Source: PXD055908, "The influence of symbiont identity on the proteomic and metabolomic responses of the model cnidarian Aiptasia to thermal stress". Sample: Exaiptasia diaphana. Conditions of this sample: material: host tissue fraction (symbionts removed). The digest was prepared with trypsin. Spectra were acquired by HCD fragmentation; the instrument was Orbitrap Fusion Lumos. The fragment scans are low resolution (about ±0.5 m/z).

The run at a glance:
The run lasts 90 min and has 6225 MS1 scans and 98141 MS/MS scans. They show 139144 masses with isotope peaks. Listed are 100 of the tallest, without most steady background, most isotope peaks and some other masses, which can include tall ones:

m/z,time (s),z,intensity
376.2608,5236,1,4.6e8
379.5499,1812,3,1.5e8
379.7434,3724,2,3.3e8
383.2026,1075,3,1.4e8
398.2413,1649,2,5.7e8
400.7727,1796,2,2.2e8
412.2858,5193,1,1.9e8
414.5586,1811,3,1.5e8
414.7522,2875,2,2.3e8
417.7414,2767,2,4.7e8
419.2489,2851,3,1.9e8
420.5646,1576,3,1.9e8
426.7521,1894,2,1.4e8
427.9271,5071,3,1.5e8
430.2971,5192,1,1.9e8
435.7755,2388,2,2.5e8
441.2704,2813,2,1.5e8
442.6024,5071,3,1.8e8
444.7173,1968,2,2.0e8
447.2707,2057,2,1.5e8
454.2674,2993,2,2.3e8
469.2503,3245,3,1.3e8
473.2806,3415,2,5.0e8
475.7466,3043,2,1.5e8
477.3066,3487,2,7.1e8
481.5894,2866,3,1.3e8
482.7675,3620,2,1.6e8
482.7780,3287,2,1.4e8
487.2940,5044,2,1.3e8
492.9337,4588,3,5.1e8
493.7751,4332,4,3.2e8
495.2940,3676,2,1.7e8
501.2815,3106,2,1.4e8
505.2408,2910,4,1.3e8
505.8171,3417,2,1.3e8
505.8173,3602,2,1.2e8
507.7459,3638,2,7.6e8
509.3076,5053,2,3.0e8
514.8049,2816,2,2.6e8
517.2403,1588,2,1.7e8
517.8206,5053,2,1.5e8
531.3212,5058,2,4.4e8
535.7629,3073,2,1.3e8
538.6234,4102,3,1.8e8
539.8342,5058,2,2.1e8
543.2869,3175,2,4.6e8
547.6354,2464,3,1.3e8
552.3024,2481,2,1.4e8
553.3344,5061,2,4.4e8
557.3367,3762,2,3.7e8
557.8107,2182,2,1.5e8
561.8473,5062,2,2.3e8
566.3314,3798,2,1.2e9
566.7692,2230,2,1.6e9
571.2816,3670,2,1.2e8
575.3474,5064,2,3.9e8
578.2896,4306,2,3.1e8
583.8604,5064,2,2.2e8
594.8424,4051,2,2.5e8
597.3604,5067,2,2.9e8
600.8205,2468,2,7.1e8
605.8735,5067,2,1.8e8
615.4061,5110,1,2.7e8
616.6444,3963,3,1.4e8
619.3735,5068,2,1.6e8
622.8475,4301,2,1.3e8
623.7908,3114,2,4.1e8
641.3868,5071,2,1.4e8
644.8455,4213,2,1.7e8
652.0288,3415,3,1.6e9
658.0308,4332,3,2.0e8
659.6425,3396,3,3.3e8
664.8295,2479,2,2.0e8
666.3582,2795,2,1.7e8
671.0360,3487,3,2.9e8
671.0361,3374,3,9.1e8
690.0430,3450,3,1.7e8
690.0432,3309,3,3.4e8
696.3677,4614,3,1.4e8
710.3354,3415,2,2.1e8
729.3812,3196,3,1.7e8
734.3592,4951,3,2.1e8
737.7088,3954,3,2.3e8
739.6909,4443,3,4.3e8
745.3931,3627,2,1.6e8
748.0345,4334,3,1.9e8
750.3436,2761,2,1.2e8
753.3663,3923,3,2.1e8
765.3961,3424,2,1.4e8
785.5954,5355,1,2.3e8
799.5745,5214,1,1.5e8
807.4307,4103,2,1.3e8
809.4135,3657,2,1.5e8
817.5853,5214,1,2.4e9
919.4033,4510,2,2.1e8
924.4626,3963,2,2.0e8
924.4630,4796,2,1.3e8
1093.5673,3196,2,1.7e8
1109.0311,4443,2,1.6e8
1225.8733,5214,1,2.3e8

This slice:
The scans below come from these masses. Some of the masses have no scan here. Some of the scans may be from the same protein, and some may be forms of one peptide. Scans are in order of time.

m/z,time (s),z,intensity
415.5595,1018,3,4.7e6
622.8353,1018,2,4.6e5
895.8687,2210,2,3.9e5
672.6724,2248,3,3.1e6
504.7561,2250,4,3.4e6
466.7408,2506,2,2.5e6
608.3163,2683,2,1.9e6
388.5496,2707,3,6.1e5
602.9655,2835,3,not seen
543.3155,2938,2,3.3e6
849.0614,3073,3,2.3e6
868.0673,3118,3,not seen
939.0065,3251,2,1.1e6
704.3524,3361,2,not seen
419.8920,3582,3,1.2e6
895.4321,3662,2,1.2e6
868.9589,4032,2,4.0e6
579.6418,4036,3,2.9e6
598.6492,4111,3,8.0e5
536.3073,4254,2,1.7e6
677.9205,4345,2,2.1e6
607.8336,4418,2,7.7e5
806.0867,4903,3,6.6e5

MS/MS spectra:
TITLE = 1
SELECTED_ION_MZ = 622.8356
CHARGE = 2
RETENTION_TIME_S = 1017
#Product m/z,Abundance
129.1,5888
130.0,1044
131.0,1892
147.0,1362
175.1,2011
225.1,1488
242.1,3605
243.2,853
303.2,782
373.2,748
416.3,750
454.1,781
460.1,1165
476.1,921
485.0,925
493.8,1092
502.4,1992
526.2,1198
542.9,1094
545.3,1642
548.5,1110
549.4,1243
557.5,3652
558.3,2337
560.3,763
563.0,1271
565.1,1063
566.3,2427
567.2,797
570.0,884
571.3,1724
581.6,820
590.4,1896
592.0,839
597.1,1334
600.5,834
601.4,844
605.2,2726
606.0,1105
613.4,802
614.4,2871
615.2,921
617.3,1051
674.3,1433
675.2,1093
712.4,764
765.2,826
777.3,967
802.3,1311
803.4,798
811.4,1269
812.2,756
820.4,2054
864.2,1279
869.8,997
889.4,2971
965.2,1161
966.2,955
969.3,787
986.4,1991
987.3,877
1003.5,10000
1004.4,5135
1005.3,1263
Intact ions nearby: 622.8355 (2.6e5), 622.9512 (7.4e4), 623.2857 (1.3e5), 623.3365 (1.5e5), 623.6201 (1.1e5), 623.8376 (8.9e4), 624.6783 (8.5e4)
Peak assignments:
175.1 y(1)
303.2 y(2)
416.3 y(3)
545.3 y(4)
674.3 y(5)
802.3 y(6)
889.4 y(7)
1003.5 y(8)
502.4 y(8)^2
566.3 y(9)^2
242.1 b(2)
571.3 b(5)
557.5 y(9)-H2O^2
225.1 b(2)-NH3
811.4 b(7)-H2O
803.4 y(6) 13C
1004.4 y(8) 13C
Assignment: LQNSQEELKR [near certain]

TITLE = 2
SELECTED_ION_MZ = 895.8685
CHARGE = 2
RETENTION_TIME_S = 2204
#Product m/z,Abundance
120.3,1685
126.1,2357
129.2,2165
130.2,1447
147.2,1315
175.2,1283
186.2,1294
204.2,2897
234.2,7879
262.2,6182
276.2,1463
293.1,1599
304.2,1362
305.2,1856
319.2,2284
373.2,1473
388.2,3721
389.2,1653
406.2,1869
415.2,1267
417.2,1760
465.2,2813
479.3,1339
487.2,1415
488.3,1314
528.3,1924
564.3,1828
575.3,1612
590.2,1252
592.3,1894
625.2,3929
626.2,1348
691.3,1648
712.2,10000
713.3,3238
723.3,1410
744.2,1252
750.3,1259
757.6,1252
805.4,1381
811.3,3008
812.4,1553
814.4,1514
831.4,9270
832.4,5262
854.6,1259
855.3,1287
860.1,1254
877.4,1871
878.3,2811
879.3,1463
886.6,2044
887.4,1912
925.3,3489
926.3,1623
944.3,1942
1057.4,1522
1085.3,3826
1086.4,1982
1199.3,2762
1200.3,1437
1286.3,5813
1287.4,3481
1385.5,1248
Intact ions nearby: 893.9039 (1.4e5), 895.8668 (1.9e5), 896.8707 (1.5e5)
Peak assignments:
147.2 y(1)
204.2 y(2)
305.2 y(3)
465.2 y(4)
625.2 y(5)
712.2 y(6)
811.3 y(7)
925.3 y(8)
1085.3 y(9)
1199.3 y(10)
1286.3 y(11)
1385.5 y(12)
262.2 b(2)
319.2 b(3)
406.2 b(4)
592.3 b(6)
129.2 y(1)-H2O
186.2 y(2)-H2O
388.2 b(4)-H2O
487.2 b(5)-H2O
575.3 b(6)-NH3
234.2 a(2)
564.3 a(6)
120.3 Imm-F
626.2 y(5) 13C
713.3 y(6) 13C
812.4 y(7) 13C
926.3 y(8) 13C
1086.4 y(9) 13C
1200.3 y(10) 13C
1287.4 y(11) 13C
Assignment: NFGSVSNC(+57.02)NVSC(+57.02)C(+57.02)TGK [near certain]

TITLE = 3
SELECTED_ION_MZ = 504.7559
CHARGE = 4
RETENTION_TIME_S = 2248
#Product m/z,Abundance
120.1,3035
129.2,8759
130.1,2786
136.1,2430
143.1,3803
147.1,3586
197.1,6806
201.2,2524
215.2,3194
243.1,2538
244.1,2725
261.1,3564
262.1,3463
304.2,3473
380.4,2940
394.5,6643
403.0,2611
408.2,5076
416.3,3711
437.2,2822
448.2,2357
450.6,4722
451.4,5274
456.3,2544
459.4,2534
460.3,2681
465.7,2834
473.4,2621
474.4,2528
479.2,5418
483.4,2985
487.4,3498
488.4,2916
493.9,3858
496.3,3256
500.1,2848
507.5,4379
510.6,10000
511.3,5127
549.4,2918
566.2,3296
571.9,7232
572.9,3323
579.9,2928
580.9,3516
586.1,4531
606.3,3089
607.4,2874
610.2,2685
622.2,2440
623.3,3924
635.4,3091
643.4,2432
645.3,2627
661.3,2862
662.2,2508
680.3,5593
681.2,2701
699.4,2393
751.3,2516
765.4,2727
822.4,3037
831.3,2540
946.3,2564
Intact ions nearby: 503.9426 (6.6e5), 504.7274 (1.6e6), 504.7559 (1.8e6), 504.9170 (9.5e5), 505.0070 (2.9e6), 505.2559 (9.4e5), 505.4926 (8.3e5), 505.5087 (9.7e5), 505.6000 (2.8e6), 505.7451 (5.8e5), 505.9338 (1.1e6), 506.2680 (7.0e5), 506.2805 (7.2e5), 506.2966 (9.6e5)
Peak assignments:
147.1 y(1)
403.0 y(4)
460.3 y(5)
946.3 y(11)
751.3 y(18)^2
244.1 b(3)
487.4 b(12)^2
586.1 b(7) or y(14)^2
Assignment: VGSTGIAGSDGAPGTAGSLGAQGK [very likely]

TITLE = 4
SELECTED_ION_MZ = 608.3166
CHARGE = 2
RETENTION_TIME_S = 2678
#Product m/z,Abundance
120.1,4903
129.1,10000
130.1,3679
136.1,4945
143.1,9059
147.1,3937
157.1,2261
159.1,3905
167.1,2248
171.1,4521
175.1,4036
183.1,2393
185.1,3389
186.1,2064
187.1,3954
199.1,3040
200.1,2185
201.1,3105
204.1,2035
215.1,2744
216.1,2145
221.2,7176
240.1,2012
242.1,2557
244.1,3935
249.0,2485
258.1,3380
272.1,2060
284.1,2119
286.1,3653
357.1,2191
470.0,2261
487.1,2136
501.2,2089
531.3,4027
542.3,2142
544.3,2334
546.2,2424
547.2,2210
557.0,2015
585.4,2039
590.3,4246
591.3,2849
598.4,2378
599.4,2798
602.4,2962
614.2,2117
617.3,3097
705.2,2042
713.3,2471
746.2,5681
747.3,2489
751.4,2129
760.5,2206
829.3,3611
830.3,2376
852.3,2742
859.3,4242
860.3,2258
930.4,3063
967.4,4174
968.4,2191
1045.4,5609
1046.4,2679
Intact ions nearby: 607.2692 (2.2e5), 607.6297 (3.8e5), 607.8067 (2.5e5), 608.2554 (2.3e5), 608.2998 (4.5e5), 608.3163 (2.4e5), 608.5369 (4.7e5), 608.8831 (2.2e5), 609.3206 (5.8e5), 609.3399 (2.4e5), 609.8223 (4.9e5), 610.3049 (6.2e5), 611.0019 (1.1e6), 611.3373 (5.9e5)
Peak assignments:
147.1 y(1)
546.2 y(5)
617.3 y(6)
746.2 y(7)
859.3 y(8)
930.4 y(9)
1045.4 y(10)
171.1 b(2)
286.1 b(3)
357.1 b(4)
470.0 b(5)
143.1 a(2)
258.1 a(3)
599.4 precursor-H2O^2
747.3 y(7) 13C
860.3 y(8) 13C
1046.4 y(10) 13C
Assignment: VADALEANLGDK [near certain]

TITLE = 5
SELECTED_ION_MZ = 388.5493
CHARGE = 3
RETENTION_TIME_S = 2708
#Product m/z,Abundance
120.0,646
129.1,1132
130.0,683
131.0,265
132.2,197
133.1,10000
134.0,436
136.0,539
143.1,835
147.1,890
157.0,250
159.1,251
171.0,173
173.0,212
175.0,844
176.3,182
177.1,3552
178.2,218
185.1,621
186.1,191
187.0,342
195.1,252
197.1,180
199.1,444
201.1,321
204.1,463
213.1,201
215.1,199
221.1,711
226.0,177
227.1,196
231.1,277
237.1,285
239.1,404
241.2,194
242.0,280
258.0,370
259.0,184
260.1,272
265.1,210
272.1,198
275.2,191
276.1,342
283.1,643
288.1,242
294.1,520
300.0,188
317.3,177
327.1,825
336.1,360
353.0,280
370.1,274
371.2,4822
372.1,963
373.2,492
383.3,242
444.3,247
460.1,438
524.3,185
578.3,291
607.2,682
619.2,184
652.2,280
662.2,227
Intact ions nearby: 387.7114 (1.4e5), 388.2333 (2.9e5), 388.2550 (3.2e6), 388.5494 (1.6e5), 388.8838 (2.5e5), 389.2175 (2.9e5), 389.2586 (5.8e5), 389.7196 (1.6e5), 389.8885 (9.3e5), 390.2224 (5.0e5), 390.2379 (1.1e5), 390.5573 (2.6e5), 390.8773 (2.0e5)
Peak assignments:
147.1 y(1)
294.1 y(2)
327.1 y(5)^2
213.1 b(2)
143.1 b(3)^2
129.1 y(1)-H2O
371.2 a(4)
120.0 Imm-F
Assignment: VIADIKDDFK [very likely]

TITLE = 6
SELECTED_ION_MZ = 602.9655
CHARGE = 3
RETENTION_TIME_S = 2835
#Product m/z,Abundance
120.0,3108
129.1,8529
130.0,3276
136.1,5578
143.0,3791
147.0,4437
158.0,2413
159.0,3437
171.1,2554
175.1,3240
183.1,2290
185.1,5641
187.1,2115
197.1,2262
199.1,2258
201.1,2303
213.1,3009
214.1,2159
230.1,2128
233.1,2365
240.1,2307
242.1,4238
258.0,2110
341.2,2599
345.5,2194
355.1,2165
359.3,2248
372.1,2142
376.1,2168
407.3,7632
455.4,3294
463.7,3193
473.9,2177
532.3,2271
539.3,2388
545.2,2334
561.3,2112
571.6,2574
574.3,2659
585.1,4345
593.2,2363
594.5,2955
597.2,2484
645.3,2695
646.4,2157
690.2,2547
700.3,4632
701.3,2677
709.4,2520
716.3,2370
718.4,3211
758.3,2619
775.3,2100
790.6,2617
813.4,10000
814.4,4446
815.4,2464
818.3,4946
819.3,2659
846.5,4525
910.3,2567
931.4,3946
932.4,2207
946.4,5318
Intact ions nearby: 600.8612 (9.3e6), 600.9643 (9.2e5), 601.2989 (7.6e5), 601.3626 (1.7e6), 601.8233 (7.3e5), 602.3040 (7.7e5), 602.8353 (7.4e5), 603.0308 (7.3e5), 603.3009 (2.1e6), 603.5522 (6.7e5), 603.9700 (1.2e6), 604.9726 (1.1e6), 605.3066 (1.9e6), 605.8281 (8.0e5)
Peak assignments:
175.1 y(1)
716.3 y(6)
813.4 y(7)
407.3 y(7)^2
463.7 y(8)^2
709.4 y(13)^2
230.1 b(2)
158.0 y(1)-NH3
372.1 b(3)-H2O
690.2 a(7)
545.2 y(9)^2 or b(5)-NH3
700.3 b(7)-H2O or y(13)-H2O^2
597.2 precursor-H2O^3
136.1 Imm-Y
814.4 y(7) 13C
Assignment: QTC(+57.02)GDVGYIPGLKQDR [near certain]

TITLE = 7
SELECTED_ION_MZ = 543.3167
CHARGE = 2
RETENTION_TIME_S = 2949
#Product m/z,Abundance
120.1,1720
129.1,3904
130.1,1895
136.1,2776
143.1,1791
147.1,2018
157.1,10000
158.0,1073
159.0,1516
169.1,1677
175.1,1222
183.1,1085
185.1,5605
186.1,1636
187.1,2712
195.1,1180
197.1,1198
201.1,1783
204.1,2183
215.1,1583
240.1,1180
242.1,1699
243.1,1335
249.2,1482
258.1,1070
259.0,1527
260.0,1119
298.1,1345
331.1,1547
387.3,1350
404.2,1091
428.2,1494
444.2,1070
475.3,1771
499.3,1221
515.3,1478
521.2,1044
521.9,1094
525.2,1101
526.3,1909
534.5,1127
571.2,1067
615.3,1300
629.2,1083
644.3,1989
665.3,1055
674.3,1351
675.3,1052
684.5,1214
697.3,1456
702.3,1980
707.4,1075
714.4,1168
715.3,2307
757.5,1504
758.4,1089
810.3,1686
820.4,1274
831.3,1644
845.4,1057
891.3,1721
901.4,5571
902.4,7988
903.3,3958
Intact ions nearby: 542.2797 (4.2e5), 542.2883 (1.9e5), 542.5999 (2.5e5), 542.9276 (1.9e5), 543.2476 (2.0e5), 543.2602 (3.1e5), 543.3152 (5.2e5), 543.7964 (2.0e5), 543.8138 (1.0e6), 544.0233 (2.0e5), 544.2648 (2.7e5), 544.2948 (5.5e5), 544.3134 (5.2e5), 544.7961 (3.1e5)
Peak assignments:
147.1 y(1)
331.1 y(3)
444.2 y(4)
515.3 y(5)
644.3 y(6)
715.3 y(7)
901.4 y(9)
185.1 b(2)
242.1 b(3)
571.2 b(6)
129.1 y(1)-H2O
201.1 y(2)-NH3
157.1 a(2)
534.5 precursor-H2O^2
Assignment: ALGEAEAIIAK [near certain]

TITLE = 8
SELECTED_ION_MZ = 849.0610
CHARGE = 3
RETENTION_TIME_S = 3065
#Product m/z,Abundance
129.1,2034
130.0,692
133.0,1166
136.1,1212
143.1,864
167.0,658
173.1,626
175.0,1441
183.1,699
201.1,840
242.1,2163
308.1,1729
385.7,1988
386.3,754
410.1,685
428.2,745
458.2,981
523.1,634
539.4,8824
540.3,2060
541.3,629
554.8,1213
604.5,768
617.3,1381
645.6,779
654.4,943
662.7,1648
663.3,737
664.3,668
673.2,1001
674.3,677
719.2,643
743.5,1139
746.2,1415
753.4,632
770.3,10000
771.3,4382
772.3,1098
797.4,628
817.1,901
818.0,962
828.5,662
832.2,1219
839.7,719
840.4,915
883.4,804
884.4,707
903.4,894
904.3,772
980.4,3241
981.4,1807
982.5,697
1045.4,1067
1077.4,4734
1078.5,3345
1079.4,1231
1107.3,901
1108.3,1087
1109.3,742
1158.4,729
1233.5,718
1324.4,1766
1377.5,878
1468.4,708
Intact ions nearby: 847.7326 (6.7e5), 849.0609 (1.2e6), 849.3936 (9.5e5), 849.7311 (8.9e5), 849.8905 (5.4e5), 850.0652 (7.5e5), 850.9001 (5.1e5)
Peak assignments:
175.0 y(1)
458.2 y(4)
673.2 y(7)
770.3 y(8)
385.7 y(8)^2
883.4 y(9)
980.4 y(10)
1077.4 y(11)
539.4 y(11)^2
719.2 y(14)^2
1108.3 b(9)
554.8 b(9)^2
604.5 b(10)^2
1468.4 b(12)
832.2 b(14)^2
753.4 y(8)-NH3
645.6 b(11)-H2O^2
136.1 Imm-Y
771.3 y(8) 13C
981.4 y(10) 13C
1078.5 y(11) 13C
1109.3 b(9) 13C
Assignment: YSC(+57.02)PRPM(+15.99)AEVTC(+57.02)PPLPGGTPADR [near certain]

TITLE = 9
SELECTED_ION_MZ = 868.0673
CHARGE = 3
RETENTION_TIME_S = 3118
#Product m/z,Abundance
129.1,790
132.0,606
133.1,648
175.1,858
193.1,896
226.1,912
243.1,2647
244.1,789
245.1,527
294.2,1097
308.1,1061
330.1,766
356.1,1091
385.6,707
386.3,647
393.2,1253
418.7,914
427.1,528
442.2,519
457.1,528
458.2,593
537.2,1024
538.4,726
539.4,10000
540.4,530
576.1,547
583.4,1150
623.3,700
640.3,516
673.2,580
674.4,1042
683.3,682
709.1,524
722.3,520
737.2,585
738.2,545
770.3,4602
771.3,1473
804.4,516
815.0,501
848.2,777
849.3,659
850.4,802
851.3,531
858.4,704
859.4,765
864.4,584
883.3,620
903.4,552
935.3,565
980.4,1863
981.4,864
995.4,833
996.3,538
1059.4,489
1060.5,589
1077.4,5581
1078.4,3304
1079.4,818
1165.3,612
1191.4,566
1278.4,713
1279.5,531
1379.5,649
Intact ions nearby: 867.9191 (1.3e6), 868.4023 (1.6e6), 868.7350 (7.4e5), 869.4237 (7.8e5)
Relative to scan 8, this peptide measures about 57.02 Da heavier. Shared peaks include that scan's y(4), y(7), y(8), y(8)^2, y(9), y(10), y(11) and y(11)^2. Moved by the same mass, divided by the ion's charge: that scan's b(9) to 1165.3, b(9)^2 to 583.4.
Peak assignments:
175.1 y(1)
458.2 y(4)
673.2 y(7)
770.3 y(8)
385.6 y(8)^2
883.3 y(9)
442.2 y(9)^2
980.4 y(10)
1077.4 y(11)
539.4 y(11)^2
1191.4 y(22)^2
308.1 b(2)
1165.3 b(9)
583.4 b(9)^2
683.3 b(11)^2
1060.5 y(11)-NH3
193.1 a(1)
537.2 a(4)
771.3 y(8) 13C
981.4 y(10) 13C
1078.4 y(11) 13C
Assignment: (+57.02)-YSC(+57.02)PRPM(+15.99)AEVTC(+57.02)PPLPGGTPADR [toss-up] / YSC(+57.02)PRPM(+15.99)AE(+57.02)VTC(+57.02)PPLPGGTPADR [long shot]

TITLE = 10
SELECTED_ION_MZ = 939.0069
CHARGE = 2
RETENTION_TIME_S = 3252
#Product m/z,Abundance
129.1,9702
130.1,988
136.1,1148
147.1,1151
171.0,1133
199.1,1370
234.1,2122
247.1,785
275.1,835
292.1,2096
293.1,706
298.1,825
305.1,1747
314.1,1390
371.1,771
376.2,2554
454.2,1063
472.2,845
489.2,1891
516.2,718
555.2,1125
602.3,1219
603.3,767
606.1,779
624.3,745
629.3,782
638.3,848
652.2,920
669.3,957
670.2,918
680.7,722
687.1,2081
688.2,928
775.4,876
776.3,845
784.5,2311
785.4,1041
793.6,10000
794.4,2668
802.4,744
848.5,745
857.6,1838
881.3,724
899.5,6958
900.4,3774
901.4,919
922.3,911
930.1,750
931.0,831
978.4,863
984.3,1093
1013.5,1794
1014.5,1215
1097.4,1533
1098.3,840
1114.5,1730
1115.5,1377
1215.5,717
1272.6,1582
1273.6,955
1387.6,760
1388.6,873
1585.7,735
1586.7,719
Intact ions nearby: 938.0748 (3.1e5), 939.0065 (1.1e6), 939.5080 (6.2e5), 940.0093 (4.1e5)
Peak assignments:
147.1 y(1)
234.1 y(2)
305.1 y(3)
376.2 y(4)
489.2 y(5)
602.3 y(6)
802.4 y(8)
899.5 y(9)
1013.5 y(10)
1114.5 y(11)
1215.5 y(12)
1272.6 y(13)
1387.6 y(14)
1585.7 y(16)
793.6 y(16)^2
857.6 y(17)^2
292.1 b(2)
978.4 b(9)
638.3 b(12)^2
1388.6 b(13)
129.1 y(1)-H2O
848.5 y(17)-H2O^2
275.1 b(2)-NH3
371.1 b(3)-H2O
629.3 b(12)-H2O^2
472.2 b(4)-H2O or y(5)-NH3
784.5 y(8)-H2O or y(16)-H2O^2
930.1 precursor-H2O^2
931.0 precursor-NH3^2
900.4 y(9) 13C
1014.5 y(10) 13C
1115.5 y(11) 13C
1273.6 y(13) 13C
1586.7 y(16) 13C
Assignment: YKPTDGTTNPSLLLAASK [near certain]

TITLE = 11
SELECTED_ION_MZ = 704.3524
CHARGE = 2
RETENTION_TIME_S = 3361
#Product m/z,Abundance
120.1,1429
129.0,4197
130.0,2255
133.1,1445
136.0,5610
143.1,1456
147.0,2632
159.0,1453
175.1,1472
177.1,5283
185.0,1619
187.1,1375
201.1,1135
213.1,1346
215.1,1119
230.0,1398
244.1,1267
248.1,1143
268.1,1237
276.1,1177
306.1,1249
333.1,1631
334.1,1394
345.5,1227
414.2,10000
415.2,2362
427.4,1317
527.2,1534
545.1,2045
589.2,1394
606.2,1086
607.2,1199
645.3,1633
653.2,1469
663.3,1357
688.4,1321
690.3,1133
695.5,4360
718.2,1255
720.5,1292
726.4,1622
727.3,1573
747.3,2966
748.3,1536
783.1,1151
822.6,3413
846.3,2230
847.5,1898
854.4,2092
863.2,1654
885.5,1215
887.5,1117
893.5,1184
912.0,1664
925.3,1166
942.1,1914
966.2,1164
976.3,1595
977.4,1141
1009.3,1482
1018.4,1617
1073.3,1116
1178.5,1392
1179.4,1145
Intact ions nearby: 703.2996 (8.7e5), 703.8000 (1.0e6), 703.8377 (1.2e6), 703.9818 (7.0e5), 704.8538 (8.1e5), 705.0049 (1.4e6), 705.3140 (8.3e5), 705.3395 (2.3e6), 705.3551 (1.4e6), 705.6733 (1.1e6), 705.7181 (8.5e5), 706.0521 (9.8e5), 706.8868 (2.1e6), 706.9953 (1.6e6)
Peak assignments:
147.0 y(1)
414.2 y(4)
527.2 y(5)
690.3 y(6)
747.3 y(7)
846.3 y(8)
1018.4 y(10)
1178.5 y(11)
230.0 b(2)
718.2 b(7)
129.0 y(1)-H2O
545.1 b(5)-NH3
863.2 b(8)-H2O
976.3 b(9)-H2O
1073.3 b(10)-H2O
695.5 precursor-H2O^2
136.0 Imm-Y
415.2 y(4) 13C
748.3 y(7) 13C
977.4 b(9)-H2O 13C
1179.4 y(11) 13C
Assignment: QTC(+57.02)GDVGYIPGLK [near certain]

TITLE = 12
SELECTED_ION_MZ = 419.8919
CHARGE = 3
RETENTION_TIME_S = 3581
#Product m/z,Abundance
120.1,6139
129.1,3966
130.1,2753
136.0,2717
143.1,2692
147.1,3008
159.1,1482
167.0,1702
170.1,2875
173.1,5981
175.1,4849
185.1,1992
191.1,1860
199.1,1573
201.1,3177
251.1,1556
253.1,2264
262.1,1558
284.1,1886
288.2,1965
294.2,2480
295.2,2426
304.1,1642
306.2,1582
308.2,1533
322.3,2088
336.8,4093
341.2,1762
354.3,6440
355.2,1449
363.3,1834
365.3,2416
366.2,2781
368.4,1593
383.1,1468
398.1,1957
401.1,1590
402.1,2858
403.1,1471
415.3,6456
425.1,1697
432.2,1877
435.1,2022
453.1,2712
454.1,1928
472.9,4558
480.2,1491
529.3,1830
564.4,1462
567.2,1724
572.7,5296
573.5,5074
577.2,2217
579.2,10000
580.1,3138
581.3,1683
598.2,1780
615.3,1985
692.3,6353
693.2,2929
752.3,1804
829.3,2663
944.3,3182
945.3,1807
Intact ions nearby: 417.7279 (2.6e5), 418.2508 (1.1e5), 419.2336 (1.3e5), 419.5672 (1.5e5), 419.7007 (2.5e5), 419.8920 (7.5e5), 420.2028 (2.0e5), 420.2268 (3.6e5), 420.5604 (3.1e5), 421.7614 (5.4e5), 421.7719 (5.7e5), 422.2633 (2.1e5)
Peak assignments:
175.1 y(1)
304.1 y(2)
432.2 y(3)
579.2 y(4)
692.3 y(5)
829.3 y(6)
415.3 y(6)^2
944.3 y(7)
472.9 y(7)^2
529.3 y(8)^2
572.7 y(9)^2
201.1 b(2)
284.1 b(5)^2
173.1 a(2)
401.1 a(4)
120.1 Imm-F
580.1 y(4) 13C
693.2 y(5) 13C
945.3 y(7) 13C
Assignment: ISLDHIFQER [near certain]

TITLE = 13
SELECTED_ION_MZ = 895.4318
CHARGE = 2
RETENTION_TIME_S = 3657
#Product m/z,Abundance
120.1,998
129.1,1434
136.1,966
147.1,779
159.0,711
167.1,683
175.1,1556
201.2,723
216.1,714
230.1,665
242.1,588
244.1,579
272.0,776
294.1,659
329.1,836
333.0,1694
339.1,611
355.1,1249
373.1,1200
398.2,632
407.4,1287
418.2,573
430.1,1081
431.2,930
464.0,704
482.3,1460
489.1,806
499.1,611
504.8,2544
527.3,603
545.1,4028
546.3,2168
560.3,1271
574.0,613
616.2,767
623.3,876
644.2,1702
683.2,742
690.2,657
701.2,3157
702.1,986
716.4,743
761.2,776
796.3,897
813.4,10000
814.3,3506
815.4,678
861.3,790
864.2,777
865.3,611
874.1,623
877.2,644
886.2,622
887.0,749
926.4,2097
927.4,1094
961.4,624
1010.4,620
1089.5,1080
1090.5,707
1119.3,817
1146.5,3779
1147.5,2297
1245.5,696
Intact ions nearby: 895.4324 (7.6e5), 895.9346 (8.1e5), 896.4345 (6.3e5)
Relative to scan 6, this peptide measures about 17.03 Da lighter. Shared peaks include scan 6's y(1), y(6), y(7) and y(8)^2.
Peak assignments:
175.1 y(1)
418.2 y(3)
716.4 y(6)
813.4 y(7)
926.4 y(8)
464.0 y(8)^2
1089.5 y(9)
1146.5 y(10)
574.0 y(10)^2
1245.5 y(11)
623.3 y(11)^2
373.1 b(3)
430.1 b(4)
545.1 b(5)
644.2 b(6)
701.2 b(7)
864.2 b(8)
272.0 y(2)-H2O
796.3 y(7)-NH3
355.1 b(3)-H2O
527.3 b(5)-H2O
683.2 b(7)-H2O
616.2 a(6)
136.1 Imm-Y
702.1 b(7) 13C
814.3 y(7) 13C
927.4 y(8) 13C
1090.5 y(9) 13C
1147.5 y(10) 13C
Assignment: (-17.03)-QTC(+57.02)GDVGYIPGLKQDR [near certain]

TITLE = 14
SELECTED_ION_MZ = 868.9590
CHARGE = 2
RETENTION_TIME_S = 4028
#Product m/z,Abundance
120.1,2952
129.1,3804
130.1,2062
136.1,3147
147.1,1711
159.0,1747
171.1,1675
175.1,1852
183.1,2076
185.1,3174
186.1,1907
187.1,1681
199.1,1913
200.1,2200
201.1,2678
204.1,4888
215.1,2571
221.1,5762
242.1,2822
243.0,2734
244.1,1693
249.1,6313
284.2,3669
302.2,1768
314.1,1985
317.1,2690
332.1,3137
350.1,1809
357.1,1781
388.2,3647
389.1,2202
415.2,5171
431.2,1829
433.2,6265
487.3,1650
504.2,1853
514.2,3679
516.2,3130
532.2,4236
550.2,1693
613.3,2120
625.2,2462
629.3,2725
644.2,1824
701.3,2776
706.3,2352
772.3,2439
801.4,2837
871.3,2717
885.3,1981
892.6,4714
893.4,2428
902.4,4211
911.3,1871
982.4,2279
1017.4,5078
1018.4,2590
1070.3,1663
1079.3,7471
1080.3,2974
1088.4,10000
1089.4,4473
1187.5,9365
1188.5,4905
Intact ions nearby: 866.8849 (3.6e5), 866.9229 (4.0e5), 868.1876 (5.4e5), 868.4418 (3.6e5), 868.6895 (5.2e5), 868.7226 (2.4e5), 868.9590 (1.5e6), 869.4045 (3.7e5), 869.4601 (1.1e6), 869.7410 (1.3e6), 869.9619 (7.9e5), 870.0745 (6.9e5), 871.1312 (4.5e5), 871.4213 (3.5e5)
Peak assignments:
147.1 y(1)
204.1 y(2)
317.1 y(3)
388.2 y(4)
516.2 y(5)
629.3 y(6)
801.4 y(8)
902.4 y(9)
1017.4 y(10)
1088.4 y(11)
1187.5 y(12)
249.1 b(2)
350.1 b(3)
550.2 b(5)
129.1 y(1)-H2O
332.1 b(3)-H2O
433.2 b(4)-H2O
532.2 b(5)-H2O
221.1 a(2)
120.1 Imm-F
1018.4 y(10) 13C
1089.4 y(11) 13C
1188.5 y(12) 13C
Assignment: TFTTVVADTGDIQAIGK [near certain]

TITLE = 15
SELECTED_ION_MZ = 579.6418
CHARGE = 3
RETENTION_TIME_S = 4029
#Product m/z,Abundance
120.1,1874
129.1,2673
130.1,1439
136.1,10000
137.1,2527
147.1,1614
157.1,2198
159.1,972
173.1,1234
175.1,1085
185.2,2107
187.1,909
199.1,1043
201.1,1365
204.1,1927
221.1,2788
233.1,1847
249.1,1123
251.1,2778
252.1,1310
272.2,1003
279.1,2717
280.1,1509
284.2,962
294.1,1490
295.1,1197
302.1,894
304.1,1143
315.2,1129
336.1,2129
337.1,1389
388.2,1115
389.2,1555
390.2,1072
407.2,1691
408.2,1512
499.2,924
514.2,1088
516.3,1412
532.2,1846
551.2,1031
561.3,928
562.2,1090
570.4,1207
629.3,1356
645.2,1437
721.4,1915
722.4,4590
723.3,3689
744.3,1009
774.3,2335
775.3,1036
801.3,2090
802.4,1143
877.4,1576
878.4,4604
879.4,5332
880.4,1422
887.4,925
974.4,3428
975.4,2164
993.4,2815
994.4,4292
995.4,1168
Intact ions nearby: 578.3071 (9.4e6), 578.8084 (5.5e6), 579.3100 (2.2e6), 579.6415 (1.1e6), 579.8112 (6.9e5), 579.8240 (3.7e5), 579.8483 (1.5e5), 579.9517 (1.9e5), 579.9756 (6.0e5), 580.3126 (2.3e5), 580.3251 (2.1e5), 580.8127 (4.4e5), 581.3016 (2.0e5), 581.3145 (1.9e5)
Same neutral mass as scan 14, at another charge and at about the same time. Recurring here: that scan's b(2), y(1), y(2), y(4), y(5), y(6) and y(8).
Peak assignments:
147.1 y(1)
204.1 y(2)
388.2 y(4)
516.3 y(5)
629.3 y(6)
744.3 y(7)
801.3 y(8)
249.1 b(2)
993.4 b(10)
187.1 y(2)-NH3
499.2 y(5)-NH3
532.2 b(5)-H2O
221.1 a(2)
120.1 Imm-F
802.4 y(8) 13C
Assignment: TFTTVVADTGDIQAIGK [near certain]

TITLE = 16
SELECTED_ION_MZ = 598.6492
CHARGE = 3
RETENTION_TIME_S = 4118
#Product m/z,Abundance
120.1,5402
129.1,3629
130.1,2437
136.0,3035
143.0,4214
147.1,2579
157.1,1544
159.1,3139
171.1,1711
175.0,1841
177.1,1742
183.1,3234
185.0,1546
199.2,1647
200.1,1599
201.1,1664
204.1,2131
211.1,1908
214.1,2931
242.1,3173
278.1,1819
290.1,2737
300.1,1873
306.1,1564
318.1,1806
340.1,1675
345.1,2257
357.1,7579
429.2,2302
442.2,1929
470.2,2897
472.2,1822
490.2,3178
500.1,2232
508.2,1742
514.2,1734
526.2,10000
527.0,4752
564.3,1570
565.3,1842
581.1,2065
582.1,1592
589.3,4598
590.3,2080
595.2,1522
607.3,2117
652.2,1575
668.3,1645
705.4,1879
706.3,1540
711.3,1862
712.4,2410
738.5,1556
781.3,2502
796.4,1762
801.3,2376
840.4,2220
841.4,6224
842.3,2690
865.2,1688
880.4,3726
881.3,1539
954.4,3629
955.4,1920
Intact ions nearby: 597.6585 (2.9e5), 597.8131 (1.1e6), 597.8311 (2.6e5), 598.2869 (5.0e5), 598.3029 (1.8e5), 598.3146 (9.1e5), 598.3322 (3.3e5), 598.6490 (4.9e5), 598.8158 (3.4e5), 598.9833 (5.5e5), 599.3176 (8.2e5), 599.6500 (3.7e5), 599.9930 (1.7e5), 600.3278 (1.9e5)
Relative to scan 15, this peptide measures about 57.02 Da heavier. Recurring here: that scan's y(1), y(2) and y(8). Moved by the same mass: scan 15's b(2) to 306.1.
Peak assignments:
147.1 y(1)
204.1 y(2)
801.3 y(8)
159.1 b(1)
306.1 b(2)
508.2 b(4)
607.3 b(5)
526.2 b(10)^2
129.1 y(1)-H2O
300.1 y(3)-NH3
490.2 b(4)-H2O
589.3 b(5)-H2O
278.1 a(2)
120.1 Imm-F
590.3 b(5)-H2O 13C
Assignment: (+57.02)-TFTTVVADTGDIQAIGK [likely]

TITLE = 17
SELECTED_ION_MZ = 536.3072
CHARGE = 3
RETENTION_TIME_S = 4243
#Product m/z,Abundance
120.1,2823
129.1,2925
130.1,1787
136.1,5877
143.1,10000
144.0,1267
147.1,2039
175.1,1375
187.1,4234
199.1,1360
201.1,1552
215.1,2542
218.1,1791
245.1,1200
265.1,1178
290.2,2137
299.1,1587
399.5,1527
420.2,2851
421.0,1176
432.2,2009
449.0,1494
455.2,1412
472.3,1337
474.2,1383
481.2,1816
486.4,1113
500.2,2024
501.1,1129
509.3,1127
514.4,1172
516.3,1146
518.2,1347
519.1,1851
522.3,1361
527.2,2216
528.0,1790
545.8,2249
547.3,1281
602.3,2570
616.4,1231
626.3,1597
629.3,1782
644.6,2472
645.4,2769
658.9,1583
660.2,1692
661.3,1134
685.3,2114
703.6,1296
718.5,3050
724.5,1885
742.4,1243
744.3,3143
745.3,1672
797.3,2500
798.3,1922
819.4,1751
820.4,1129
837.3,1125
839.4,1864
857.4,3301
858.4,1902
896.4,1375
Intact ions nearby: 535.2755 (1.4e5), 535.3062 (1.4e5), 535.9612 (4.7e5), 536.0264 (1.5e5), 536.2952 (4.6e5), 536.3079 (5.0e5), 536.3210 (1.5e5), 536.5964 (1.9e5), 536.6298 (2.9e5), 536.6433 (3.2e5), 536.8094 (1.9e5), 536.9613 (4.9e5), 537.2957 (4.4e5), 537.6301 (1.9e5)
Peak assignments:
175.1 y(1)
432.2 y(4)
685.3 y(7)
839.4 y(9)
420.2 y(9)^2
896.4 y(10)
449.0 y(10)^2
527.2 b(4)
215.1 y(2)-NH3
509.3 b(4)-H2O
Assignment: ERLQALGGPGVPSIGR [toss-up]

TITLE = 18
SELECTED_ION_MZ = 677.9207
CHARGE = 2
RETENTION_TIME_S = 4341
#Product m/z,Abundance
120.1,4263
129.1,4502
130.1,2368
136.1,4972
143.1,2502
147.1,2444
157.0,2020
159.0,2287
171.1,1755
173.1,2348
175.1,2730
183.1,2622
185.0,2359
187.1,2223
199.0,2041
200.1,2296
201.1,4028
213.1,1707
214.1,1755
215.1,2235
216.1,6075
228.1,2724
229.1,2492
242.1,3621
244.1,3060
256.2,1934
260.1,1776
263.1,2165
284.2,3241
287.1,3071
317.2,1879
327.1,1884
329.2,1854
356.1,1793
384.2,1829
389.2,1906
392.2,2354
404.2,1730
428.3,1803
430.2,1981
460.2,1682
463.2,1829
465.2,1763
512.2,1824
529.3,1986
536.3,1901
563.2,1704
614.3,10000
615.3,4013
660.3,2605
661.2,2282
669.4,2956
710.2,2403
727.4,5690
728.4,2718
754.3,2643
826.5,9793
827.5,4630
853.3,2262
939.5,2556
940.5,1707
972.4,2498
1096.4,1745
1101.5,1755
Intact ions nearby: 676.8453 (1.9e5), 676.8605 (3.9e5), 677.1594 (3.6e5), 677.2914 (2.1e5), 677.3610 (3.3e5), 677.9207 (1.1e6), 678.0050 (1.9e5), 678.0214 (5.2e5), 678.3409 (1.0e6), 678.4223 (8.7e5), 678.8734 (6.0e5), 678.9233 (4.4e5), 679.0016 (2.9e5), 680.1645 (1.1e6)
Peak assignments:
147.1 y(1)
404.2 y(4)
614.3 y(6)
727.4 y(7)
826.5 y(8)
939.5 y(9)
201.1 b(2)
529.3 b(5)
129.1 y(1)-H2O
216.1 y(2)-H2O
183.1 b(2)-H2O
284.2 b(3)-H2O
512.2 b(5)-NH3
173.1 a(2)
615.3 y(6) 13C
728.4 y(7) 13C
827.5 y(8) 13C
940.5 y(9) 13C
Assignment: VTTNIVIPIIGSK [near certain]

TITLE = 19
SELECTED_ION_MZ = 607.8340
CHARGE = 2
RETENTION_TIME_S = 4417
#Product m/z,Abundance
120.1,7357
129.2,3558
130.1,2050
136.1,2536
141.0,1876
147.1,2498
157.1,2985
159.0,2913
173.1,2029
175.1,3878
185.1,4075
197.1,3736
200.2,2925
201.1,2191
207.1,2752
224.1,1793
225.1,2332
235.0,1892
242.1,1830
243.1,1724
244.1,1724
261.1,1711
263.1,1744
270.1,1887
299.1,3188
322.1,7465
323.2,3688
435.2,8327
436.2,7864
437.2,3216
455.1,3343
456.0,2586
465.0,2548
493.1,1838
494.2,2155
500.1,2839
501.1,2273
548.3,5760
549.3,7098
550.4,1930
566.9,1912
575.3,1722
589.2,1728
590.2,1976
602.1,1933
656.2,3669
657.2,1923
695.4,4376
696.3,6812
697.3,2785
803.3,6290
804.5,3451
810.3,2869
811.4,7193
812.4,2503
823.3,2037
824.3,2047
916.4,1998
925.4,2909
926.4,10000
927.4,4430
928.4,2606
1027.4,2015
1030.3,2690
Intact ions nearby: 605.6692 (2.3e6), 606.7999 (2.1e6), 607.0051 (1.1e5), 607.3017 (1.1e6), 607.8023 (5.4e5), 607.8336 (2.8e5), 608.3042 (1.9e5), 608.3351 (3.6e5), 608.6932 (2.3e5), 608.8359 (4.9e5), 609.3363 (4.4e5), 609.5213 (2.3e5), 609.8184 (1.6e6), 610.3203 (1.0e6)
Peak assignments:
147.1 y(1)
493.1 y(5)
656.2 y(6)
803.3 y(7)
916.4 y(8)
1030.3 y(9)
185.1 b(2)
299.1 b(3)
129.2 y(1)-H2O
200.2 y(2)-H2O
157.1 a(2)
120.1 Imm-F
136.1 Imm-Y
657.2 y(6) 13C
804.5 y(7) 13C
Assignment: LANLFYFAGAK [very likely]

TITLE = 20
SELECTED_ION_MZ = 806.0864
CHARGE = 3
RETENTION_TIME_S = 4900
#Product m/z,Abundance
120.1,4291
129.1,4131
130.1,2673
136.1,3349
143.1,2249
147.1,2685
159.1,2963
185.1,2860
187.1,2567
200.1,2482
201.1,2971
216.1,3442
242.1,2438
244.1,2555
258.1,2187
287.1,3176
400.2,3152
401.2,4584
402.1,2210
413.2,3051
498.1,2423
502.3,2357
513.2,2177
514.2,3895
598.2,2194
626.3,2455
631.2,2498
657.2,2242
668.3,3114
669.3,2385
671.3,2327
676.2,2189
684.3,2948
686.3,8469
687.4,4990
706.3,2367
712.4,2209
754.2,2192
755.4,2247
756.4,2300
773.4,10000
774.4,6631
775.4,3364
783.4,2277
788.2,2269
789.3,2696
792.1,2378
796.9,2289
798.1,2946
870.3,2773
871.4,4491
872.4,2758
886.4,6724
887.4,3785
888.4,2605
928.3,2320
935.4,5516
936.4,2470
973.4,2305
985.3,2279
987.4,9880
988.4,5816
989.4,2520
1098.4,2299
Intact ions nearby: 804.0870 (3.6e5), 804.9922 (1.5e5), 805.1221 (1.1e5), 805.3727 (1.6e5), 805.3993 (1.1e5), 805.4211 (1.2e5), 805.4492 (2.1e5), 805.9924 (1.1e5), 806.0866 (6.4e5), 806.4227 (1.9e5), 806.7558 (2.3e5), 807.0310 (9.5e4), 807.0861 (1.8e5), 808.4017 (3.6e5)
Peak assignments:
147.1 y(1)
502.3 y(4)
773.4 y(7)
886.4 y(8)
987.4 y(9)
216.1 b(2)
401.2 b(4)
514.2 b(5)
870.3 b(9)
129.1 y(1)-H2O
258.1 y(2)-H2O
598.2 b(6)-NH3
706.3 b(14)-H2O^2
668.3 b(7)-H2O or y(6)-H2O
686.3 y(6) or b(7)
887.4 y(8) 13C
988.4 y(9) 13C
Assignment: NTGQITALAGC(+57.02)DNLTISPSLLEK [very likely]

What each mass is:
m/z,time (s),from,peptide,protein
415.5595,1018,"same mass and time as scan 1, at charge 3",LQNSQEELKR,Transaldolase (A0A913XTA4)
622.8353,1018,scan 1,LQNSQEELKR,Transaldolase (A0A913XTA4)
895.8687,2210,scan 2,NFGSVSNC(+57.02)NVSC(+57.02)C(+57.02)TGK,Uncharacterized protein (A0A913X0D5)
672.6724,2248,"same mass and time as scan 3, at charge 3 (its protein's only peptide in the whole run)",VGSTGIAGSDGAPGTAGSLGAQGK,Uncharacterized protein (A0A913WXS5) (rests on one peptide)
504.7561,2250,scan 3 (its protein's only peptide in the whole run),VGSTGIAGSDGAPGTAGSLGAQGK,Uncharacterized protein (A0A913WXS5) (rests on one peptide)
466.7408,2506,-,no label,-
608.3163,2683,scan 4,VADALEANLGDK,Band 7 domain-containing protein (A0A913XID7)
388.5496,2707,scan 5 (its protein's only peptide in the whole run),VIADIKDDFK,Uncharacterized protein (A0A913X5L5) (rests on one peptide)
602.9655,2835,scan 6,QTC(+57.02)GDVGYIPGLKQDR,Uncharacterized protein (A0A913X0D5)
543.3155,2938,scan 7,ALGEAEAIIAK,Band 7 domain-containing protein (A0A913XID7)
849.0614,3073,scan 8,YSC(+57.02)PRPM(+15.99)AEVTC(+57.02)PPLPGGTPADR,Uncharacterized protein (A0A913X0D5)
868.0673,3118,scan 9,(+57.02)-YSC(+57.02)PRPM(+15.99)AEVTC(+57.02)PPLPGGTPADR (uncertain),"Uncharacterized protein (A0A913X0D5), if the peptide is right"
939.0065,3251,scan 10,YKPTDGTTNPSLLLAASK,Transaldolase (A0A913XTA4)
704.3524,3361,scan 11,QTC(+57.02)GDVGYIPGLK,Uncharacterized protein (A0A913X0D5)
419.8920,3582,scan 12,ISLDHIFQER,Band 7 domain-containing protein (A0A913XID7)
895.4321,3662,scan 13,(-17.03)-QTC(+57.02)GDVGYIPGLKQDR,Uncharacterized protein (A0A913X0D5)
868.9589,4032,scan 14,TFTTVVADTGDIQAIGK,Transaldolase (A0A913XTA4)
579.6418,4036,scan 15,TFTTVVADTGDIQAIGK,Transaldolase (A0A913XTA4)
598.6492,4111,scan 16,(+57.02)-TFTTVVADTGDIQAIGK (uncertain),"Transaldolase (A0A913XTA4), if the peptide is right"
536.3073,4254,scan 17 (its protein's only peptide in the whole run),ERLQALGGPGVPSIGR (uncertain),"Uncharacterized protein (A0A913YRK7), if the peptide is right (rests on one peptide)"
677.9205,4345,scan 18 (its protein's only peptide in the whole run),VTTNIVIPIIGSK,Uncharacterized protein (A0A913XH53) (rests on one peptide)
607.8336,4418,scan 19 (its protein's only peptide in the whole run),LANLFYFAGAK,DUF885 domain-containing protein (A0A913YB15) (rests on one peptide)
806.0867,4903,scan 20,NTGQITALAGC(+57.02)DNLTISPSLLEK,Transaldolase (A0A913XTA4)

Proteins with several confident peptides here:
- Scans 1, 10, 14, 15 and 20: 4 peptides of Transaldolase (A0A913XTA4). These scans cover residues 10-44 and 230-262 of its 323 residues. Scan 16 may belong here too.
- Scans 2, 6, 8, 11 and 13: 4 peptides of Uncharacterized protein (A0A913X0D5). These scans cover residues 54-76, 188-203 and 238-253 of its 321 residues. Scan 9 may belong here too.
- Scans 4, 7 and 12: 3 peptides of Band 7 domain-containing protein (A0A913XID7). These scans cover residues 154-163, 253-263 and 274-285 of its 410 residues.